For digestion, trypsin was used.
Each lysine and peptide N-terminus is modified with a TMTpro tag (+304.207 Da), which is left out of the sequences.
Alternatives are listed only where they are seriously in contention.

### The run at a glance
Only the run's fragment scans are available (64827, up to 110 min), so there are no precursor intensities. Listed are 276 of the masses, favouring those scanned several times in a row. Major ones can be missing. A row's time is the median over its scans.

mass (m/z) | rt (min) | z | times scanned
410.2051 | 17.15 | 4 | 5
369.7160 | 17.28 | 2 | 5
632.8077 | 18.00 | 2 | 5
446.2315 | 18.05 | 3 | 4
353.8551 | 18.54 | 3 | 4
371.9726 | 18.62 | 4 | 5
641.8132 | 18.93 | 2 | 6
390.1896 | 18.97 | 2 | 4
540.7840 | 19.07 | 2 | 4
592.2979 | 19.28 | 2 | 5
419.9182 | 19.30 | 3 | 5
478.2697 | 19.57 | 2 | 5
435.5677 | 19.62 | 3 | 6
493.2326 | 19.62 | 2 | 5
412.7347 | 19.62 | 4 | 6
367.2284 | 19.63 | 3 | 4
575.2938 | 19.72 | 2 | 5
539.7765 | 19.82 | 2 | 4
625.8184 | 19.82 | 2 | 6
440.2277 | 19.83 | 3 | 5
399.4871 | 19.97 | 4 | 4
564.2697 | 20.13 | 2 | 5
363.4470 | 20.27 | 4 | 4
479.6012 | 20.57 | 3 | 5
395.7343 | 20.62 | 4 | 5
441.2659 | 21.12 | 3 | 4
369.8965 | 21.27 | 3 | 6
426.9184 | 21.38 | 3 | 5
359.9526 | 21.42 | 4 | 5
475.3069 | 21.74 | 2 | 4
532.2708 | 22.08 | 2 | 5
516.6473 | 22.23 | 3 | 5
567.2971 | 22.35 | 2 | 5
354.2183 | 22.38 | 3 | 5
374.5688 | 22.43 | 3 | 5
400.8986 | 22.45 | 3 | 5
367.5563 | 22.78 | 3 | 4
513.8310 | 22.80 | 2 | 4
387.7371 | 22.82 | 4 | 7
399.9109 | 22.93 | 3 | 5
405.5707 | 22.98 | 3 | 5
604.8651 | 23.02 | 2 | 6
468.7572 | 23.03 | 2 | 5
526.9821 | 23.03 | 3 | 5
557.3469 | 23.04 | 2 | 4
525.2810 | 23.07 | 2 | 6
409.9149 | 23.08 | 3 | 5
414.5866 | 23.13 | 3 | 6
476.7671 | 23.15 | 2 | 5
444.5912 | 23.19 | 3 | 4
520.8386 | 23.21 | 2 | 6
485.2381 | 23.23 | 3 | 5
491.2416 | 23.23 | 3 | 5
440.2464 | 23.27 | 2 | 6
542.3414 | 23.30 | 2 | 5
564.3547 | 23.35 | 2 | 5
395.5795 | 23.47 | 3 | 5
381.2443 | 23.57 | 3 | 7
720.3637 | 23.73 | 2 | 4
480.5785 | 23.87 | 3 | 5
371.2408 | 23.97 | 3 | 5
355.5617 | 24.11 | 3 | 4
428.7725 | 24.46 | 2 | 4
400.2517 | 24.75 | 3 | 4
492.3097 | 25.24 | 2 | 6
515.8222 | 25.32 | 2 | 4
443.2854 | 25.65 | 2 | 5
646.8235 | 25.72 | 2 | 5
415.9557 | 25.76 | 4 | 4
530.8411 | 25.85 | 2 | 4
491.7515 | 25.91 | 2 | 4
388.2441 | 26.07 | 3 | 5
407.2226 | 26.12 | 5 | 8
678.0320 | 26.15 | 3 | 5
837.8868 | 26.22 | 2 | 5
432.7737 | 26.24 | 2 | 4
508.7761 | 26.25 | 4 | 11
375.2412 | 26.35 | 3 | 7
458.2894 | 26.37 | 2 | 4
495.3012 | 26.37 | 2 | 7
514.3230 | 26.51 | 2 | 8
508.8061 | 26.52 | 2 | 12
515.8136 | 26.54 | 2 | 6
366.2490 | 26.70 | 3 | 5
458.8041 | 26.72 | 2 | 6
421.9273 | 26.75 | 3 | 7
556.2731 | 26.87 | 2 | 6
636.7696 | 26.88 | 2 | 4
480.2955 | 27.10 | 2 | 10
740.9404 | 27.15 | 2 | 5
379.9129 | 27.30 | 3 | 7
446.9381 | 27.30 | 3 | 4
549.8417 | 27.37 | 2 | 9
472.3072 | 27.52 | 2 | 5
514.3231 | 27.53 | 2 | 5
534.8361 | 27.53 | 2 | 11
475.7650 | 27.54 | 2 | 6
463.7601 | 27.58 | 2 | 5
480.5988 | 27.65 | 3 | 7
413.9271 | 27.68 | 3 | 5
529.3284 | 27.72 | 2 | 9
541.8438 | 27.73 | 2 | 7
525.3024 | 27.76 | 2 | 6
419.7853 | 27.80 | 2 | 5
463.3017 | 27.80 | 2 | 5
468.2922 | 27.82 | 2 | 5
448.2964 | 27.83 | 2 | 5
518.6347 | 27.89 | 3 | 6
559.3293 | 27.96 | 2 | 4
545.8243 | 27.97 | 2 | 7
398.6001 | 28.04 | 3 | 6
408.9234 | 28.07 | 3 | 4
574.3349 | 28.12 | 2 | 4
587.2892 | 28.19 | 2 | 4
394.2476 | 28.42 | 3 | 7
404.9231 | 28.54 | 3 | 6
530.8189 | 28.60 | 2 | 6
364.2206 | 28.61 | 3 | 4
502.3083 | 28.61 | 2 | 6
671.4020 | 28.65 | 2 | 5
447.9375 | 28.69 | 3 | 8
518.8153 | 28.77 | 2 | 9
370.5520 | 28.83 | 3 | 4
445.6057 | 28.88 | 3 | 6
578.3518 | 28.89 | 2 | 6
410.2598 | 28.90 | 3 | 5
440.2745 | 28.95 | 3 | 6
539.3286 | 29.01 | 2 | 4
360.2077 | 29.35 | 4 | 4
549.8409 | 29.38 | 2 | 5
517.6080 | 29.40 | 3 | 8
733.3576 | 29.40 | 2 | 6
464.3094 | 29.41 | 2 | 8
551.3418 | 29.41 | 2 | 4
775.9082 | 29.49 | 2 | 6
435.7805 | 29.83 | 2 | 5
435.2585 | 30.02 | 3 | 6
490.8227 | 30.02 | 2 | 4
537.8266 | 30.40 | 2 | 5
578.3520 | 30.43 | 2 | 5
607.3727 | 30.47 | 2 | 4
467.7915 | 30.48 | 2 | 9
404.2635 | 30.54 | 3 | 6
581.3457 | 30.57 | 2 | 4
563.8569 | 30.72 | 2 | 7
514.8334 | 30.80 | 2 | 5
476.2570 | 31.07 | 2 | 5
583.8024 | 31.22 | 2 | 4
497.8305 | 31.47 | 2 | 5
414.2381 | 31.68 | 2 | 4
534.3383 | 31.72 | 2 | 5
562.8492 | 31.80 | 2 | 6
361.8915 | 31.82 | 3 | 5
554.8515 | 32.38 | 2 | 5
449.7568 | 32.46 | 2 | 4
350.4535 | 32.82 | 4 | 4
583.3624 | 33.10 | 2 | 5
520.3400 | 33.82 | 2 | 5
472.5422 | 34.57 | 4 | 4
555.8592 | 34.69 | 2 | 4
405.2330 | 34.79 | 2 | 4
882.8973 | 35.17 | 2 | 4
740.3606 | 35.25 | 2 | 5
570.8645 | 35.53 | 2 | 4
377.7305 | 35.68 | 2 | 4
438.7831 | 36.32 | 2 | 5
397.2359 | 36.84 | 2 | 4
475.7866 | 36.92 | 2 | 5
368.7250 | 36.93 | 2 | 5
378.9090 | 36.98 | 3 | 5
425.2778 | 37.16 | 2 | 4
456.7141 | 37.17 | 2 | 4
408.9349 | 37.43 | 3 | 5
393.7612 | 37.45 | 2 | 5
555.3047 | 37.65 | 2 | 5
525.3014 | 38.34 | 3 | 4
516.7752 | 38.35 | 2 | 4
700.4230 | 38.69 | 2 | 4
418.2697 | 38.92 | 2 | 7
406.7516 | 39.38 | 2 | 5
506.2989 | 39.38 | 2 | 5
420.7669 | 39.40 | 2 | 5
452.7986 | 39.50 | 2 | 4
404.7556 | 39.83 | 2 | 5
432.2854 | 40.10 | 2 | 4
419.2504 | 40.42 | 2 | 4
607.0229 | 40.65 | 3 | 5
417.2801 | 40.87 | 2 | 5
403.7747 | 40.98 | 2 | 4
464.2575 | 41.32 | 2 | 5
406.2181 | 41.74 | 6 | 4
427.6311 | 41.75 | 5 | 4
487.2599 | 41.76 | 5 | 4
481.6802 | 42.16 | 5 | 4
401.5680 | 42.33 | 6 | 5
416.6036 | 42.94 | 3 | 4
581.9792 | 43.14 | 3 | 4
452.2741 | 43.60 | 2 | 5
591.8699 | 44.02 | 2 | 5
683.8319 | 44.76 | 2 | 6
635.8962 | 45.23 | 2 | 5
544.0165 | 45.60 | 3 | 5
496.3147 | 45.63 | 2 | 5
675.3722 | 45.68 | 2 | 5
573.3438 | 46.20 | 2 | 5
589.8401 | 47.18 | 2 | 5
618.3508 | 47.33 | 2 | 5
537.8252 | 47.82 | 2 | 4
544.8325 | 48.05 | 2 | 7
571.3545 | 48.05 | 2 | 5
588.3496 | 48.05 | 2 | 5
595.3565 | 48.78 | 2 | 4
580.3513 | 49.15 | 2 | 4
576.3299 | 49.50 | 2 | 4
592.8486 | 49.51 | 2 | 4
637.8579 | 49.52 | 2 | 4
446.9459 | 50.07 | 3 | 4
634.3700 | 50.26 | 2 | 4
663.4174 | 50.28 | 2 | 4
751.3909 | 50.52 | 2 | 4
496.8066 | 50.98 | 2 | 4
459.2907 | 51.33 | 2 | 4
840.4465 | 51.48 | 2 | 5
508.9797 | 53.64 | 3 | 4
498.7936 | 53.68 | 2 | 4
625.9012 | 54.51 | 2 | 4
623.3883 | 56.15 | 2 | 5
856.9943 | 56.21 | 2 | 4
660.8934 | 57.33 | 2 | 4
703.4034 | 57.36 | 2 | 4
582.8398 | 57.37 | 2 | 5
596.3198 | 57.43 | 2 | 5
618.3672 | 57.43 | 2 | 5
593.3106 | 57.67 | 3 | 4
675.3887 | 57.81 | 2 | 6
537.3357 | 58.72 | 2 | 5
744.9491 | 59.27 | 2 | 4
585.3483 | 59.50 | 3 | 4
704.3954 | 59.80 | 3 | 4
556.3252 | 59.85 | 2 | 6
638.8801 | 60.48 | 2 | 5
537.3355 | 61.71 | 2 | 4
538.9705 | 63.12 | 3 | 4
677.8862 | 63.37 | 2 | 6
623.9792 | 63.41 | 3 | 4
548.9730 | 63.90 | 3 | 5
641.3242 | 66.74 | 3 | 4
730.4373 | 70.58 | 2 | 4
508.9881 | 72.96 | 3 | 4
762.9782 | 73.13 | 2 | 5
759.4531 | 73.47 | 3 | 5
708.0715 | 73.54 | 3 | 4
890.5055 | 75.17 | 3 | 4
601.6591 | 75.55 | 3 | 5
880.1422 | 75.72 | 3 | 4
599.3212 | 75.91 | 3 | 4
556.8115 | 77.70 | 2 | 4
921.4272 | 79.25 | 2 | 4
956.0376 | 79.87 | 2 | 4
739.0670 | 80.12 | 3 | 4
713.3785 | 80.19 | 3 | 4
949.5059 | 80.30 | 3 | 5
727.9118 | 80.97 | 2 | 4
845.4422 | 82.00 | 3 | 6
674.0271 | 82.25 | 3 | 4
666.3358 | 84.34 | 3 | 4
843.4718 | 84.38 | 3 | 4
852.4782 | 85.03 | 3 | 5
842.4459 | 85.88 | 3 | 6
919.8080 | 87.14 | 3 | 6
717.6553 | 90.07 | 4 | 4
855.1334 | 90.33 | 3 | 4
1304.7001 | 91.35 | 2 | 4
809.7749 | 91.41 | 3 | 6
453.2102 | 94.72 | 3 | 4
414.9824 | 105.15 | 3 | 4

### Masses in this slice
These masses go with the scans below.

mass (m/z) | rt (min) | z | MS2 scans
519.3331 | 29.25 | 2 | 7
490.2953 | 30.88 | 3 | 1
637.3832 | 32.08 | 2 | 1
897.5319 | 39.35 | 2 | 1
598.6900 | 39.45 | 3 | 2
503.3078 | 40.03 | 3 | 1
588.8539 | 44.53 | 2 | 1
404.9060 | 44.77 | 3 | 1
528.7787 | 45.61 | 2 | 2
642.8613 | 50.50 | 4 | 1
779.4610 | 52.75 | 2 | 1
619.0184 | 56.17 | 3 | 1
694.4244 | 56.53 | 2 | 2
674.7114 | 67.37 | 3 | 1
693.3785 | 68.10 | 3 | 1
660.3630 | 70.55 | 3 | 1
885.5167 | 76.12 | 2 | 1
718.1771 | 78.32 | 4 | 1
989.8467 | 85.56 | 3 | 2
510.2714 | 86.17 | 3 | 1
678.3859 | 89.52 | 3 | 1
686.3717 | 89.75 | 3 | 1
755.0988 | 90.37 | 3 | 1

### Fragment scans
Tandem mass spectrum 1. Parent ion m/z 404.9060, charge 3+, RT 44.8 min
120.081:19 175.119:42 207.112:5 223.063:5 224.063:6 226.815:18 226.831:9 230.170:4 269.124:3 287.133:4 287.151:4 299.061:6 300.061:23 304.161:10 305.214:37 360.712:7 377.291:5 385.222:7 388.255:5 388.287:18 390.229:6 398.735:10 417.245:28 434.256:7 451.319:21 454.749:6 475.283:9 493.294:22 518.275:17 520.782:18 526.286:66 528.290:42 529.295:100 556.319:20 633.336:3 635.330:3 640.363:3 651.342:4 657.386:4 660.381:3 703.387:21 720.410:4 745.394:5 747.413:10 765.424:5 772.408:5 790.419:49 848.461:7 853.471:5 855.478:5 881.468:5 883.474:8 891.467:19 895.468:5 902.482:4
Shortlist: {"TSFRLER": "85%", "anything else": "15%"}
Explained peaks: [(175.119, "y1"), (304.161, "y2"), (417.245, "y3"), (720.410, "y5"), (360.712, "y5^2+"), (493.294, "b2"), (640.363, "b3"), (398.735, "b4^2+"), (287.133, "y2-NH3"), (556.319, "y4-NH3"), (703.387, "y5-NH3"), (790.419, "y6-NH3"), (475.283, "b2-H2O"), (120.081, "Imm-F"), (305.214, "cleaved tag")]

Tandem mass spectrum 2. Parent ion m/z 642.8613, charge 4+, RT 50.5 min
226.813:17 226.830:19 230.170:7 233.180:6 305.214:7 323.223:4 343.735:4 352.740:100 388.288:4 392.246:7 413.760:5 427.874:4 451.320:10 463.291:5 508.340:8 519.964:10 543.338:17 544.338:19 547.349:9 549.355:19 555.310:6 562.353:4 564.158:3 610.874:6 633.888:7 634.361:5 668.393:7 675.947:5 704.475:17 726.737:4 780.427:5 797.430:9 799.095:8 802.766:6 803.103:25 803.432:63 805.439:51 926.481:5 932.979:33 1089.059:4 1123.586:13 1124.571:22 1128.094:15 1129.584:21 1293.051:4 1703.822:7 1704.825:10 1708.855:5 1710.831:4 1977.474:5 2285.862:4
Shortlist: {"SYLEENKNYDPKR": "99%"}
Explained peaks: [(704.475, "y3"), (352.740, "y3^2+"), (392.246, "b1"), (555.310, "b2"), (668.393, "b3"), (797.430, "b4"), (926.481, "b5"), (932.979, "b10^2+"), (805.439, "internal-EENK"), (305.214, "cleaved tag")]

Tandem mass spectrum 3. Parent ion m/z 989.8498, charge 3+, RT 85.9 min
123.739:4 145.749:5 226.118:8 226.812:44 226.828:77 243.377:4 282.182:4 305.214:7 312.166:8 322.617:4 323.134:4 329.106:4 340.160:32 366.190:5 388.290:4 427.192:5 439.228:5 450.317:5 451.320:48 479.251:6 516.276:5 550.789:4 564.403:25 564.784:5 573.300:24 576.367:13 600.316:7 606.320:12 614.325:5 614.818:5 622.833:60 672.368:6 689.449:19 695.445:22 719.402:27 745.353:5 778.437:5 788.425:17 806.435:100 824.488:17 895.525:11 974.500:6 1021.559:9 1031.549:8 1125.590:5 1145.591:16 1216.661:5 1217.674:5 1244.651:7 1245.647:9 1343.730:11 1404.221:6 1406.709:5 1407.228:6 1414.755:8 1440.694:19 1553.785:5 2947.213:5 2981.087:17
Shortlist: {"WDLSPQNVVAIGDSGNDAEMLK": "99%"}
Explained peaks: [(451.320, "y1"), (564.403, "y2"), (695.445, "y3"), (824.488, "y4"), (895.525, "y5"), (1440.694, "y11"), (1553.785, "y12"), (606.320, "b2"), (719.402, "b3"), (806.435, "b4"), (1031.549, "b6"), (1145.591, "b7"), (1244.651, "b8"), (1343.730, "b9"), (1414.755, "b10"), (788.425, "b4-H2O"), (778.437, "a4"), (1216.661, "a8"), (226.118, "internal-PQ"), (340.160, "internal-PQN"), (427.192, "internal-SPQN"), (439.228, "internal-PQNV"), (305.214, "cleaved tag"), (1217.674, "a8 M+1"), (1245.647, "b8 M+1")]

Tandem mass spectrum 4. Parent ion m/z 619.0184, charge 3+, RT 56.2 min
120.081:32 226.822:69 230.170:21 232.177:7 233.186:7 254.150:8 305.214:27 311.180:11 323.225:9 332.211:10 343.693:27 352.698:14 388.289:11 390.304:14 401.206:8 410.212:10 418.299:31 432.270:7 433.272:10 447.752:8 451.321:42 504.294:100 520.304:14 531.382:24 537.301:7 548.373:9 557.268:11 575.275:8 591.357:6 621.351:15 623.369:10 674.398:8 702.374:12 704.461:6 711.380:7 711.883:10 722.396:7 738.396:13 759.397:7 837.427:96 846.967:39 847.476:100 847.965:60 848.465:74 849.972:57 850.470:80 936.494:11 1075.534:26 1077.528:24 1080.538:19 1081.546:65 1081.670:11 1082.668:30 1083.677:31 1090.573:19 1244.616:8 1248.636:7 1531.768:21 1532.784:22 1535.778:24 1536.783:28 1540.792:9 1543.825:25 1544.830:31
Shortlist: {"LISN[+0.9840]DLRDGDK": "90%"}
Explained peaks: [(451.321, "y1"), (623.369, "y3"), (738.396, "y4"), (447.752, "y5^2+"), (504.294, "y6^2+"), (418.299, "b1"), (531.382, "b2"), (848.465, "b5"), (390.304, "a1"), (305.214, "cleaved tag")]

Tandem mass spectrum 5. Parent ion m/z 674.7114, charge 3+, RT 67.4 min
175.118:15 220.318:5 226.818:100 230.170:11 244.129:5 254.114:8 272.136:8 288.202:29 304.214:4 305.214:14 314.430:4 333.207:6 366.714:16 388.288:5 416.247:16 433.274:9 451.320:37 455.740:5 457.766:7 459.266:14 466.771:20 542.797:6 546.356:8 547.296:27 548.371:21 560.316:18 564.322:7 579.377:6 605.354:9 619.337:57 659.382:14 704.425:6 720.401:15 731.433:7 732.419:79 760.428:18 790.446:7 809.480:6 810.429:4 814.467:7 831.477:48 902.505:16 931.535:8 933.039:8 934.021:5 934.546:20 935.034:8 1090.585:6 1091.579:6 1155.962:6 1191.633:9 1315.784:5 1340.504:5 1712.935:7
Shortlist: {"Q[+0.9840]GGALVTSTAATVTGINR": "50%", "anything else": "50%"}
Explained peaks: [(175.118, "y1"), (459.266, "y4"), (560.316, "y5"), (659.382, "y6"), (760.428, "y7"), (902.505, "y9"), (1090.585, "y11"), (619.337, "b4"), (732.419, "b5"), (831.477, "b6"), (272.136, "y2-NH3"), (814.467, "b6-NH3"), (704.425, "a5"), (244.129, "internal-TAA"), (305.214, "cleaved tag"), (1091.579, "y11 M+1")]

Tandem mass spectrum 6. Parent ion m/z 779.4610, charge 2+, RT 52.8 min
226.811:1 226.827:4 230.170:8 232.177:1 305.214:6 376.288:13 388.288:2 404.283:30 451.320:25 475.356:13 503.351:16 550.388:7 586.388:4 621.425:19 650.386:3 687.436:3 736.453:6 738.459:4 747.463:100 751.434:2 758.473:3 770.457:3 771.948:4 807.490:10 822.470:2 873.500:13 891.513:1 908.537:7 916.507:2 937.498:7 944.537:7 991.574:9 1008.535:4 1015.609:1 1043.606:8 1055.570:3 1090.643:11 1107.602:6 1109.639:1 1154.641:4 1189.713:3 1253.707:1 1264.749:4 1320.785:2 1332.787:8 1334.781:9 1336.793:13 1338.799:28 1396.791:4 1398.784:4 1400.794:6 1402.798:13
Shortlist: {"VVM[+15.9949]TADAVK": "99%"}
Explained peaks: [(451.320, "y1"), (550.388, "y2"), (621.425, "y3"), (736.453, "y4"), (807.490, "y5"), (908.537, "y6"), (1055.570, "y7"), (1154.641, "y8"), (404.283, "b1"), (503.351, "b2"), (650.386, "b3"), (751.434, "b4"), (822.470, "b5"), (937.498, "b6"), (1008.535, "b7"), (1107.602, "b8"), (891.513, "y6-NH3"), (991.574, "y7-CH4SO"), (1090.643, "y8-CH4SO"), (586.388, "b3-CH4SO"), (687.436, "b4-CH4SO"), (758.473, "b5-CH4SO"), (873.500, "b6-CH4SO"), (944.537, "b7-CH4SO"), (1043.606, "b8-CH4SO"), (376.288, "a1"), (475.356, "a2"), (747.463, "precursor-CH4SO^2+"), (770.457, "precursor-H2O^2+"), (305.214, "cleaved tag")]

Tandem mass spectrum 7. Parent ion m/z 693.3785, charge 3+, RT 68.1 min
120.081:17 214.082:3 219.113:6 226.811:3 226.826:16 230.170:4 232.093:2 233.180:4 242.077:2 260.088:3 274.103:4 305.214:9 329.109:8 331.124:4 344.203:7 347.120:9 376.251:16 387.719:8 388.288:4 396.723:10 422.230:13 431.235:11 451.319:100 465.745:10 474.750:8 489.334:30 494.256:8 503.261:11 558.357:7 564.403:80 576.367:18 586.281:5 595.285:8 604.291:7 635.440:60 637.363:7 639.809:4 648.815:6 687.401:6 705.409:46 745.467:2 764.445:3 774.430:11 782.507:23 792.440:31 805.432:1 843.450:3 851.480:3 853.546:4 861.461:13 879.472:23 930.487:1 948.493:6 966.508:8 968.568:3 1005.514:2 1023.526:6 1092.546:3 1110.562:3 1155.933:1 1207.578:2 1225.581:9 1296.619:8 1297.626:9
Shortlist: {"ALSESSSGSDAFALK": "99%"}
Explained peaks: [(451.319, "y1"), (564.403, "y2"), (635.440, "y3"), (782.507, "y4"), (853.546, "y5"), (968.568, "y6"), (376.251, "b1"), (489.334, "b2"), (576.367, "b3"), (705.409, "b4"), (792.440, "b5"), (879.472, "b6"), (966.508, "b7"), (1023.526, "b8"), (1110.562, "b9"), (1225.581, "b10"), (1296.619, "b11"), (558.357, "b3-H2O"), (687.401, "b4-H2O"), (774.430, "b5-H2O"), (861.461, "b6-H2O"), (948.493, "b7-H2O"), (1005.514, "b8-H2O"), (1092.546, "b9-H2O"), (1207.578, "b10-H2O"), (764.445, "a5"), (851.480, "a6"), (214.082, "internal-SSG-H2O"), (219.113, "internal-AF"), (232.093, "internal-SSG"), (242.077, "internal-GSD-H2O"), (260.088, "internal-GSD"), (274.103, "internal-SDA"), (331.124, "internal-GSDA"), (347.120, "internal-SGSD"), (120.081, "Imm-F"), (305.214, "cleaved tag"), (1297.626, "b11 M+1")]

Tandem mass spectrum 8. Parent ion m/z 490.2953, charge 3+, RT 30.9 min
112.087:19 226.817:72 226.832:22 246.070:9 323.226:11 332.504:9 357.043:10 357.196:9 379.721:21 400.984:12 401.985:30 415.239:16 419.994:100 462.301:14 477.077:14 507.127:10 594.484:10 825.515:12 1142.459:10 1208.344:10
Shortlist: unidentified

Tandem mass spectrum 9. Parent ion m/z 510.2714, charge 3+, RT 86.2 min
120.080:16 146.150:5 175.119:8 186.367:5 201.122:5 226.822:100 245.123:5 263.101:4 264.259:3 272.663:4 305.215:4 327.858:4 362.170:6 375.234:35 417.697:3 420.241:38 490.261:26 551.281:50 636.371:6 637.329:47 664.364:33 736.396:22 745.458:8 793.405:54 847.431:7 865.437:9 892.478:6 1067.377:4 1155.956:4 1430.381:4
Shortlist: {"DMLEVFDISR": "99%"}
Explained peaks: [(175.119, "y1"), (375.234, "y3"), (490.261, "y4"), (637.329, "y5"), (736.396, "y6"), (865.437, "y7"), (420.241, "b1"), (551.281, "b2"), (664.364, "b3"), (793.405, "b4"), (892.478, "b5"), (245.123, "y2-NH3"), (847.431, "y7-H2O"), (636.371, "a3"), (201.122, "internal-IS"), (263.101, "internal-FD"), (362.170, "internal-VFD"), (120.080, "Imm-F"), (305.215, "cleaved tag")]

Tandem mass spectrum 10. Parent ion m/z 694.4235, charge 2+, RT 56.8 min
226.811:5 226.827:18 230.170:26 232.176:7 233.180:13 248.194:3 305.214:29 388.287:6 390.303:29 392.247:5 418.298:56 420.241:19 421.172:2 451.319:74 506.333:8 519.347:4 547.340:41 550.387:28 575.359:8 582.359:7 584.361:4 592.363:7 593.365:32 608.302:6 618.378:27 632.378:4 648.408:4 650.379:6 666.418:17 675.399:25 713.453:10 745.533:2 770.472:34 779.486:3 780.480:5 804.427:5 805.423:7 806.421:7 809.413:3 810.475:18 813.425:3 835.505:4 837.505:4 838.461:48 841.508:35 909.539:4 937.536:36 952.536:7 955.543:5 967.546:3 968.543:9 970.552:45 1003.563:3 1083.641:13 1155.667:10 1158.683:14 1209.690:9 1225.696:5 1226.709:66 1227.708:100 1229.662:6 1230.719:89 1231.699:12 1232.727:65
Shortlist: {"IEAGYVK": "99%"}
Explained peaks: [(451.319, "y1"), (550.387, "y2"), (713.453, "y3"), (770.472, "y4"), (841.508, "y5"), (970.552, "y6"), (418.298, "b1"), (547.340, "b2"), (618.378, "b3"), (675.399, "b4"), (838.461, "b5"), (937.536, "b6"), (952.536, "y6-H2O"), (390.303, "a1"), (519.347, "a2"), (909.539, "a6"), (421.172, "internal-EAGY"), (305.214, "cleaved tag")]

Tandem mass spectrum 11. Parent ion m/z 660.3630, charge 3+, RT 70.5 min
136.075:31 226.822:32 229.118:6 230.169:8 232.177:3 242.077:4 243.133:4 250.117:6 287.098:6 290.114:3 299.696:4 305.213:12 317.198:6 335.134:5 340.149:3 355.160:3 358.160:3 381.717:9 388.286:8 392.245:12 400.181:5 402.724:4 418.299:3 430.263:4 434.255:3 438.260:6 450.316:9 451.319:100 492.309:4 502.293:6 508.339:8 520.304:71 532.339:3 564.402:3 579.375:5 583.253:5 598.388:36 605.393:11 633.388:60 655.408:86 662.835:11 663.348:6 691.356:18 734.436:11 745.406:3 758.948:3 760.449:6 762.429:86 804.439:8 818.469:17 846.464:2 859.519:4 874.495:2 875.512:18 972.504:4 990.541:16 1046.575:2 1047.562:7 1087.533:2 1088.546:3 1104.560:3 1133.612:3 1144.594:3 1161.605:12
Shortlist: {"SQLELDGNYGFK": "99%"}
Explained peaks: [(451.319, "y1"), (598.388, "y2"), (299.696, "y2^2+"), (655.408, "y3"), (818.469, "y4"), (1104.560, "y7"), (392.245, "b1"), (520.304, "b2"), (633.388, "b3"), (762.429, "b4"), (875.512, "b5"), (990.541, "b6"), (1047.562, "b7"), (1161.605, "b8"), (972.504, "y6-NH3"), (1087.533, "y7-NH3"), (502.293, "b2-H2O"), (745.406, "b4-NH3"), (492.309, "a2"), (605.393, "a3"), (734.436, "a4"), (1133.612, "a8"), (229.118, "internal-LD"), (243.133, "internal-LE"), (287.098, "internal-DGN"), (335.134, "internal-GNY"), (340.149, "internal-ELD-H2O"), (358.160, "internal-ELD"), (400.181, "internal-LDGN"), (136.075, "Imm-Y"), (305.213, "cleaved tag"), (1088.546, "y7-NH3 M+1")]

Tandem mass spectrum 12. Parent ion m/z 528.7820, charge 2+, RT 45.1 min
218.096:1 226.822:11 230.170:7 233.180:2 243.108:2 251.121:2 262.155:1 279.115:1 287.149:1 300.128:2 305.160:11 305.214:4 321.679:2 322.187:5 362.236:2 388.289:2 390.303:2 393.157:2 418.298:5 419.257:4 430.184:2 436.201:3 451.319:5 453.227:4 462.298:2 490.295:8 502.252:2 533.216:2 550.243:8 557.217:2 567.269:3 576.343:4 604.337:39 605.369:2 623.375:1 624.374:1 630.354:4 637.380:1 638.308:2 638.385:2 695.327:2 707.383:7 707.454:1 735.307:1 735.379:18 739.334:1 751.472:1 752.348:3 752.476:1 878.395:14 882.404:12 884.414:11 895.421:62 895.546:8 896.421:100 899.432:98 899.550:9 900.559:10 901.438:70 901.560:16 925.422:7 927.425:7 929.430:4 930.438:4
Shortlist: {"GGANMFR": "99%"}
Explained peaks: [(322.187, "y2"), (453.227, "y3"), (567.269, "y4"), (638.308, "y5"), (695.327, "y6"), (362.236, "b1"), (419.257, "b2"), (490.295, "b3"), (604.337, "b4"), (735.379, "b5"), (305.160, "y2-NH3"), (436.201, "y3-NH3"), (550.243, "y4-NH3"), (462.298, "a3"), (576.343, "a4"), (707.383, "a5"), (305.214, "cleaved tag")]

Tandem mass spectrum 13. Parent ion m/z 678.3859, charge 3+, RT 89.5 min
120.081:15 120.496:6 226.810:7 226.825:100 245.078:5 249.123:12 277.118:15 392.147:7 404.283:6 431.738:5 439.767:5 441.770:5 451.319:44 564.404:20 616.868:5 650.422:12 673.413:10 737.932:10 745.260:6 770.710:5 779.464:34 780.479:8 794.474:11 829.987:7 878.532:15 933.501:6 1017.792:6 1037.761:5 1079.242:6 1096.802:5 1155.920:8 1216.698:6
Shortlist: {"VFVEVFDEEALK": "95%"}
Explained peaks: [(451.319, "y1"), (564.404, "y2"), (404.283, "b1"), (650.422, "b3"), (779.464, "b4"), (878.532, "b5"), (392.147, "internal-FDE"), (120.081, "Imm-F")]

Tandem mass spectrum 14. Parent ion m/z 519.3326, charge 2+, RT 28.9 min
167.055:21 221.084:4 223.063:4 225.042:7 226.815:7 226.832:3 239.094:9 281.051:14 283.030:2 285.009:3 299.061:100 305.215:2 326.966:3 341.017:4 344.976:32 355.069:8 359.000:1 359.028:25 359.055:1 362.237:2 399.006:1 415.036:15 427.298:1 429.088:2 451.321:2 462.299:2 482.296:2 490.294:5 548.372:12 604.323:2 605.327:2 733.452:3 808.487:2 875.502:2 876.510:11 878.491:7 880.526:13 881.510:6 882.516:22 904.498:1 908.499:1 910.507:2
Shortlist: no reliable match

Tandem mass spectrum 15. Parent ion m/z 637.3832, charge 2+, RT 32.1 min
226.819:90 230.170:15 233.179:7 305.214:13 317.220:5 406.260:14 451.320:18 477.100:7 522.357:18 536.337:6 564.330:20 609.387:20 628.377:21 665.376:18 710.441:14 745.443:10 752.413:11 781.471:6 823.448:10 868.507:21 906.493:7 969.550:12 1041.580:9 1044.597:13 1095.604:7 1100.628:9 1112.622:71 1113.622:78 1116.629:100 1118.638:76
Shortlist: {"TSATSAK": "99%"}
Explained peaks: [(451.320, "y1"), (522.357, "y2"), (609.387, "y3"), (710.441, "y4"), (781.471, "y5"), (868.507, "y6"), (406.260, "b1"), (564.330, "b3"), (665.376, "b4"), (752.413, "b5"), (823.448, "b6"), (536.337, "a3"), (628.377, "precursor-H2O^2+"), (305.214, "cleaved tag")]

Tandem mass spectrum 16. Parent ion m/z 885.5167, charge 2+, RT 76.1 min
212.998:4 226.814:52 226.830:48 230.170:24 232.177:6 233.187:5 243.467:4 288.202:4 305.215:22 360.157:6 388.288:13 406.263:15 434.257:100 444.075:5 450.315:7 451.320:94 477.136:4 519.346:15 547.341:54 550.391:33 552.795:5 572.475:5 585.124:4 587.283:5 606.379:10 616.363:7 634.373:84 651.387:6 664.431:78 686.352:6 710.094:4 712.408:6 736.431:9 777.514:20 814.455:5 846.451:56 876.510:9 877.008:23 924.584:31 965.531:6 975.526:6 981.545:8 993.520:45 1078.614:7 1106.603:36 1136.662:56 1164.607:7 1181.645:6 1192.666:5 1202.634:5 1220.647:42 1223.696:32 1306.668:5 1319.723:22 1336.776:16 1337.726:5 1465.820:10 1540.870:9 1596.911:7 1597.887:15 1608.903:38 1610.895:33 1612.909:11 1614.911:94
Shortlist: {"EISPDFINVK": "99%"}
Explained peaks: [(451.320, "y1"), (550.391, "y2"), (664.431, "y3"), (777.514, "y4"), (924.584, "y5"), (1136.662, "y7"), (1223.696, "y8"), (1336.776, "y9"), (434.257, "b1"), (547.341, "b2"), (634.373, "b3"), (846.451, "b5"), (993.520, "b6"), (1106.603, "b7"), (1220.647, "b8"), (1319.723, "b9"), (616.363, "b3-H2O"), (1202.634, "b8-H2O"), (406.263, "a1"), (519.346, "a2"), (606.379, "a3"), (965.531, "a6"), (1078.614, "a7"), (876.510, "precursor-H2O^2+"), (877.008, "precursor-NH3^2+"), (360.157, "internal-PDF"), (587.283, "internal-PDFIN"), (686.352, "internal-PDFINV"), (305.215, "cleaved tag")]

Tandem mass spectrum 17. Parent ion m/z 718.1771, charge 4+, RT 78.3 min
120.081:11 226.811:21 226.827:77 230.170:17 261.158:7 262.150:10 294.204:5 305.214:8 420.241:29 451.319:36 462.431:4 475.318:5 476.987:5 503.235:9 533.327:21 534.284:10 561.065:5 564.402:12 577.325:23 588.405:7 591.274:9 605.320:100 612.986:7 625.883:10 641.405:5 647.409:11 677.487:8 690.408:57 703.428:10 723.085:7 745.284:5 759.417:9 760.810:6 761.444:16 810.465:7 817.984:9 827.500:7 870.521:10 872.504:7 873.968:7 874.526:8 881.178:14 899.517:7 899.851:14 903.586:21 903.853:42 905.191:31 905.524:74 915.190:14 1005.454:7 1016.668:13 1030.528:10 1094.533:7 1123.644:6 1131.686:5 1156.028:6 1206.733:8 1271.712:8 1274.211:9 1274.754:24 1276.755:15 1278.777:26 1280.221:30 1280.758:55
Shortlist: {"GLIDKDEAAILVKAEESR": "90%"}
Explained peaks: [(262.150, "y2"), (591.274, "y5"), (810.465, "y12^2+"), (723.085, "y14^3+"), (475.318, "b2"), (588.405, "b3"), (703.428, "b4"), (625.883, "b6^2+"), (690.408, "b7^2+"), (761.444, "b9^2+"), (817.984, "b10^2+"), (874.526, "b11^2+"), (1131.686, "b13-NH3^2+"), (305.214, "cleaved tag")]

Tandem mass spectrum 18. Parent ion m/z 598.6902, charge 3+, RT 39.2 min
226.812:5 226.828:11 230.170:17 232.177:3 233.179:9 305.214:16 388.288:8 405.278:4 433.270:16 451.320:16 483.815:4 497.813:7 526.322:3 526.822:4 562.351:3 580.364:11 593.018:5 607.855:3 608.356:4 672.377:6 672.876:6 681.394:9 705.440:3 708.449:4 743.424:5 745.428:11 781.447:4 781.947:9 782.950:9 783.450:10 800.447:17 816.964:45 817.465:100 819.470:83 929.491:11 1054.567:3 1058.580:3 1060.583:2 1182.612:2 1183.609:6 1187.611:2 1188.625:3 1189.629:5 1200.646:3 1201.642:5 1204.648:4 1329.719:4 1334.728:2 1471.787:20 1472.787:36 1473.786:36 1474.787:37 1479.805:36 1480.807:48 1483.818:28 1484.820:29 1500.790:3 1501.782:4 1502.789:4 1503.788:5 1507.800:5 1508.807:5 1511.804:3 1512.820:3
Shortlist: {"QKEGYEK": "90%"}
Explained peaks: [(451.320, "y1"), (580.364, "y2"), (743.424, "y3"), (800.447, "y4"), (929.491, "y5"), (681.394, "y6^2+"), (433.270, "b1"), (497.813, "b3^2+"), (526.322, "b4^2+"), (607.855, "b5^2+"), (672.377, "b6^2+"), (562.351, "y2-H2O"), (405.278, "a1"), (593.018, "precursor-NH3^3+"), (305.214, "cleaved tag"), (526.822, "b4^2+ M+1"), (608.356, "b5^2+ M+1"), (672.876, "b6^2+ M+1")]

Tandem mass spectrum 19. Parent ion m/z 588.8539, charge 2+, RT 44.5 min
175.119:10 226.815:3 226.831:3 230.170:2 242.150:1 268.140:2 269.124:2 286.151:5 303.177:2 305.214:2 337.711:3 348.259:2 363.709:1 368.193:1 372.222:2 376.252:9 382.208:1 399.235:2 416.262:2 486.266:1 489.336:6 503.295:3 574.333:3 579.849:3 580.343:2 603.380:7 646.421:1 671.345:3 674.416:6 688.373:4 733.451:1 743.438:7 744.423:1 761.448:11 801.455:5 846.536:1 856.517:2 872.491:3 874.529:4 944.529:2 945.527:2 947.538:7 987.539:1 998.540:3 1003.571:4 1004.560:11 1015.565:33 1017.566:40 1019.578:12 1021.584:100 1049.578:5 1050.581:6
Shortlist: {"AINASLQR": "99%"}
Explained peaks: [(175.119, "y1"), (303.177, "y2"), (416.262, "y3"), (503.295, "y4"), (574.333, "y5"), (688.373, "y6"), (801.455, "y7"), (376.252, "b1"), (489.336, "b2"), (603.380, "b3"), (674.416, "b4"), (761.448, "b5"), (874.529, "b6"), (286.151, "y2-NH3"), (399.235, "y3-NH3"), (486.266, "y4-NH3"), (671.345, "y6-NH3"), (743.438, "b5-H2O"), (744.423, "b5-NH3"), (856.517, "b6-H2O"), (348.259, "a1"), (646.421, "a4"), (733.451, "a5"), (846.536, "a6"), (579.849, "precursor-H2O^2+"), (580.343, "precursor-NH3^2+"), (305.214, "cleaved tag")]

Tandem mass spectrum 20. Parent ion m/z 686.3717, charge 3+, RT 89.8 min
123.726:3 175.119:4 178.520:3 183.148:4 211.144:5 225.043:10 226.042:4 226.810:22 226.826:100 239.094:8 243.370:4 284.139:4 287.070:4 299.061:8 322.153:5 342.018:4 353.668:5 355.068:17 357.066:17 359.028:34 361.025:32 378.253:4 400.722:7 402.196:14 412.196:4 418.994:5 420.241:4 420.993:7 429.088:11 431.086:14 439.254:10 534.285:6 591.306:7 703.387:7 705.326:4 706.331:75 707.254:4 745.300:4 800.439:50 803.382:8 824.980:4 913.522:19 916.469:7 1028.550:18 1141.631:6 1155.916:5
Shortlist: {"DNGDPLLDLPWQITR": "99%"}
Explained peaks: [(175.119, "y1"), (703.387, "y5"), (800.439, "y6"), (400.722, "y6^2+"), (913.522, "y7"), (1028.550, "y8"), (1141.631, "y9"), (420.241, "b1"), (534.285, "b2"), (591.306, "b3"), (706.331, "b4"), (803.382, "b5"), (916.469, "b6"), (412.196, "internal-PWQ"), (439.254, "internal-DPLL")]

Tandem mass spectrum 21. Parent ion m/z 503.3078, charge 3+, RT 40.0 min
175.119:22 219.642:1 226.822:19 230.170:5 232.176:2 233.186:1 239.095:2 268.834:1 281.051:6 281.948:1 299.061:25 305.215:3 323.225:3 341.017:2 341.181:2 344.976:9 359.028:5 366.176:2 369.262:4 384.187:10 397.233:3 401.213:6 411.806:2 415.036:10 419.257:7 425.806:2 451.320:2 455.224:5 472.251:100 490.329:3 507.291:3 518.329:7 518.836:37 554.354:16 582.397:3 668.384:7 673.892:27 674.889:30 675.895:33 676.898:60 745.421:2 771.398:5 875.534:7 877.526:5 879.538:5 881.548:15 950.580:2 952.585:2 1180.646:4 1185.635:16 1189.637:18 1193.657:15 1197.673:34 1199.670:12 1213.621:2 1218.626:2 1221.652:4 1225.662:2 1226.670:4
Shortlist: {"KLADAPER": "99%"}
Explained peaks: [(175.119, "y1"), (401.213, "y3"), (472.251, "y4"), (771.398, "y7"), (369.262, "b1^2+"), (425.806, "b2^2+"), (518.836, "b4^2+"), (554.354, "b5^2+"), (384.187, "y3-NH3"), (455.224, "y4-NH3"), (305.215, "cleaved tag")]

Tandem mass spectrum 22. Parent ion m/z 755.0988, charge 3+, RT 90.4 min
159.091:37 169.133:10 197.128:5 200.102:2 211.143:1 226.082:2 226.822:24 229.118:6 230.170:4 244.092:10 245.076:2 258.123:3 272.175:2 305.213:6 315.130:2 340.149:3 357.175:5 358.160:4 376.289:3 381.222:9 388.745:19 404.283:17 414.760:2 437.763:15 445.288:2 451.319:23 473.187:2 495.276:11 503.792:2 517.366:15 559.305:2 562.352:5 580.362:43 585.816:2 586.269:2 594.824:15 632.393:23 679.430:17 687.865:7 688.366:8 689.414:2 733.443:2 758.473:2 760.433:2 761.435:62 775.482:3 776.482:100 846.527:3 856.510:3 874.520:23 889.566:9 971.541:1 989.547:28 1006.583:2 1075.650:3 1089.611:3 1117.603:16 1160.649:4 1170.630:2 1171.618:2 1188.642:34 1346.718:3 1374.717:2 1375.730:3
Shortlist: {"VLDELDQAWLPVEK": "99%"}
Explained peaks: [(451.319, "y1"), (580.362, "y2"), (679.430, "y3"), (776.482, "y4"), (388.745, "y4^2+"), (889.566, "y5"), (445.288, "y5^2+"), (1075.650, "y6"), (404.283, "b1"), (517.366, "b2"), (632.393, "b3"), (761.435, "b4"), (874.520, "b5"), (989.547, "b6"), (1117.603, "b7"), (1188.642, "b8"), (1374.717, "b9"), (562.352, "y2-H2O"), (758.473, "y4-H2O"), (856.510, "b5-H2O"), (971.541, "b6-H2O"), (1170.630, "b8-H2O"), (1171.618, "b8-NH3"), (376.289, "a1"), (733.443, "a4"), (846.527, "a5"), (1089.611, "a7"), (1160.649, "a8"), (1346.718, "a9"), (169.133, "internal-PV-CO"), (197.128, "internal-PV"), (200.102, "internal-QA"), (211.143, "internal-LP"), (229.118, "internal-LD"), (244.092, "internal-DQ"), (245.076, "internal-DE"), (258.123, "internal-AW"), (315.130, "internal-DQA"), (340.149, "internal-LDE-H2O"), (357.175, "internal-LDQ"), (358.160, "internal-LDE"), (473.187, "internal-DELD"), (159.091, "Imm-W"), (305.213, "cleaved tag"), (1375.730, "b9 M+1")]

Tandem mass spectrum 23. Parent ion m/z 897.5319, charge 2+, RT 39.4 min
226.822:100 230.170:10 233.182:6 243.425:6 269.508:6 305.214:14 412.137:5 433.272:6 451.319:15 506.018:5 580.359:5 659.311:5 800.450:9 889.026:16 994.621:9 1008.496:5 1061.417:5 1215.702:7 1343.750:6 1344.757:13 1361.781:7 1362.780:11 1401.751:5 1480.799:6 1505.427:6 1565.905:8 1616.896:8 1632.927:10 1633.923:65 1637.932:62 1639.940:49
The same neutral mass as scan 18, in a different charge state and at about the same time. Shared peaks include scan 18's b1, y1, y2 and y4.
Shortlist: {"QKEGYEK": "90%"}
Explained peaks: [(451.319, "y1"), (580.359, "y2"), (800.450, "y4"), (1361.781, "y6"), (433.272, "b1"), (994.621, "b3"), (1343.750, "b6"), (1344.757, "y6-NH3"), (889.026, "precursor-NH3^2+"), (305.214, "cleaved tag"), (1362.780, "y6 M+1")]

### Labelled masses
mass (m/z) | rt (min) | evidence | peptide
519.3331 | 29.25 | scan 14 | unlabelled
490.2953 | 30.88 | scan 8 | unlabelled
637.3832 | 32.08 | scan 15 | TSATSAK
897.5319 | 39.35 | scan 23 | QKEGYEK
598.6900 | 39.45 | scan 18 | QKEGYEK
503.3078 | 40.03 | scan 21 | KLADAPER
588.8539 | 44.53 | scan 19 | AINASLQR
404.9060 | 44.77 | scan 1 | TSFRLER
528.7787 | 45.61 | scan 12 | GGANMFR
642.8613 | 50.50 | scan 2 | SYLEENKNYDPKR
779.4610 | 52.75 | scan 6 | VVM[+15.9949]TADAVK
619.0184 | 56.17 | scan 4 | LISN[+0.9840]DLRDGDK
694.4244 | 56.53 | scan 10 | IEAGYVK
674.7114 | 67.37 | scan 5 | Q[+0.9840]GGALVTSTAATVTGINR (only a guess)
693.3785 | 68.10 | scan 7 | ALSESSSGSDAFALK
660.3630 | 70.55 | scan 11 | SQLELDGNYGFK
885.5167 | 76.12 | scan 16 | EISPDFINVK
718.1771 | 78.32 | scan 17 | GLIDKDEAAILVKAEESR
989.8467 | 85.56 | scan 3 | WDLSPQNVVAIGDSGNDAEMLK
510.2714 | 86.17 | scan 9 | DMLEVFDISR
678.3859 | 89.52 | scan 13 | VFVEVFDEEALK
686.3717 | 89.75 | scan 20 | DNGDPLLDLPWQITR
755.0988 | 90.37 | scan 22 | VLDELDQAWLPVEK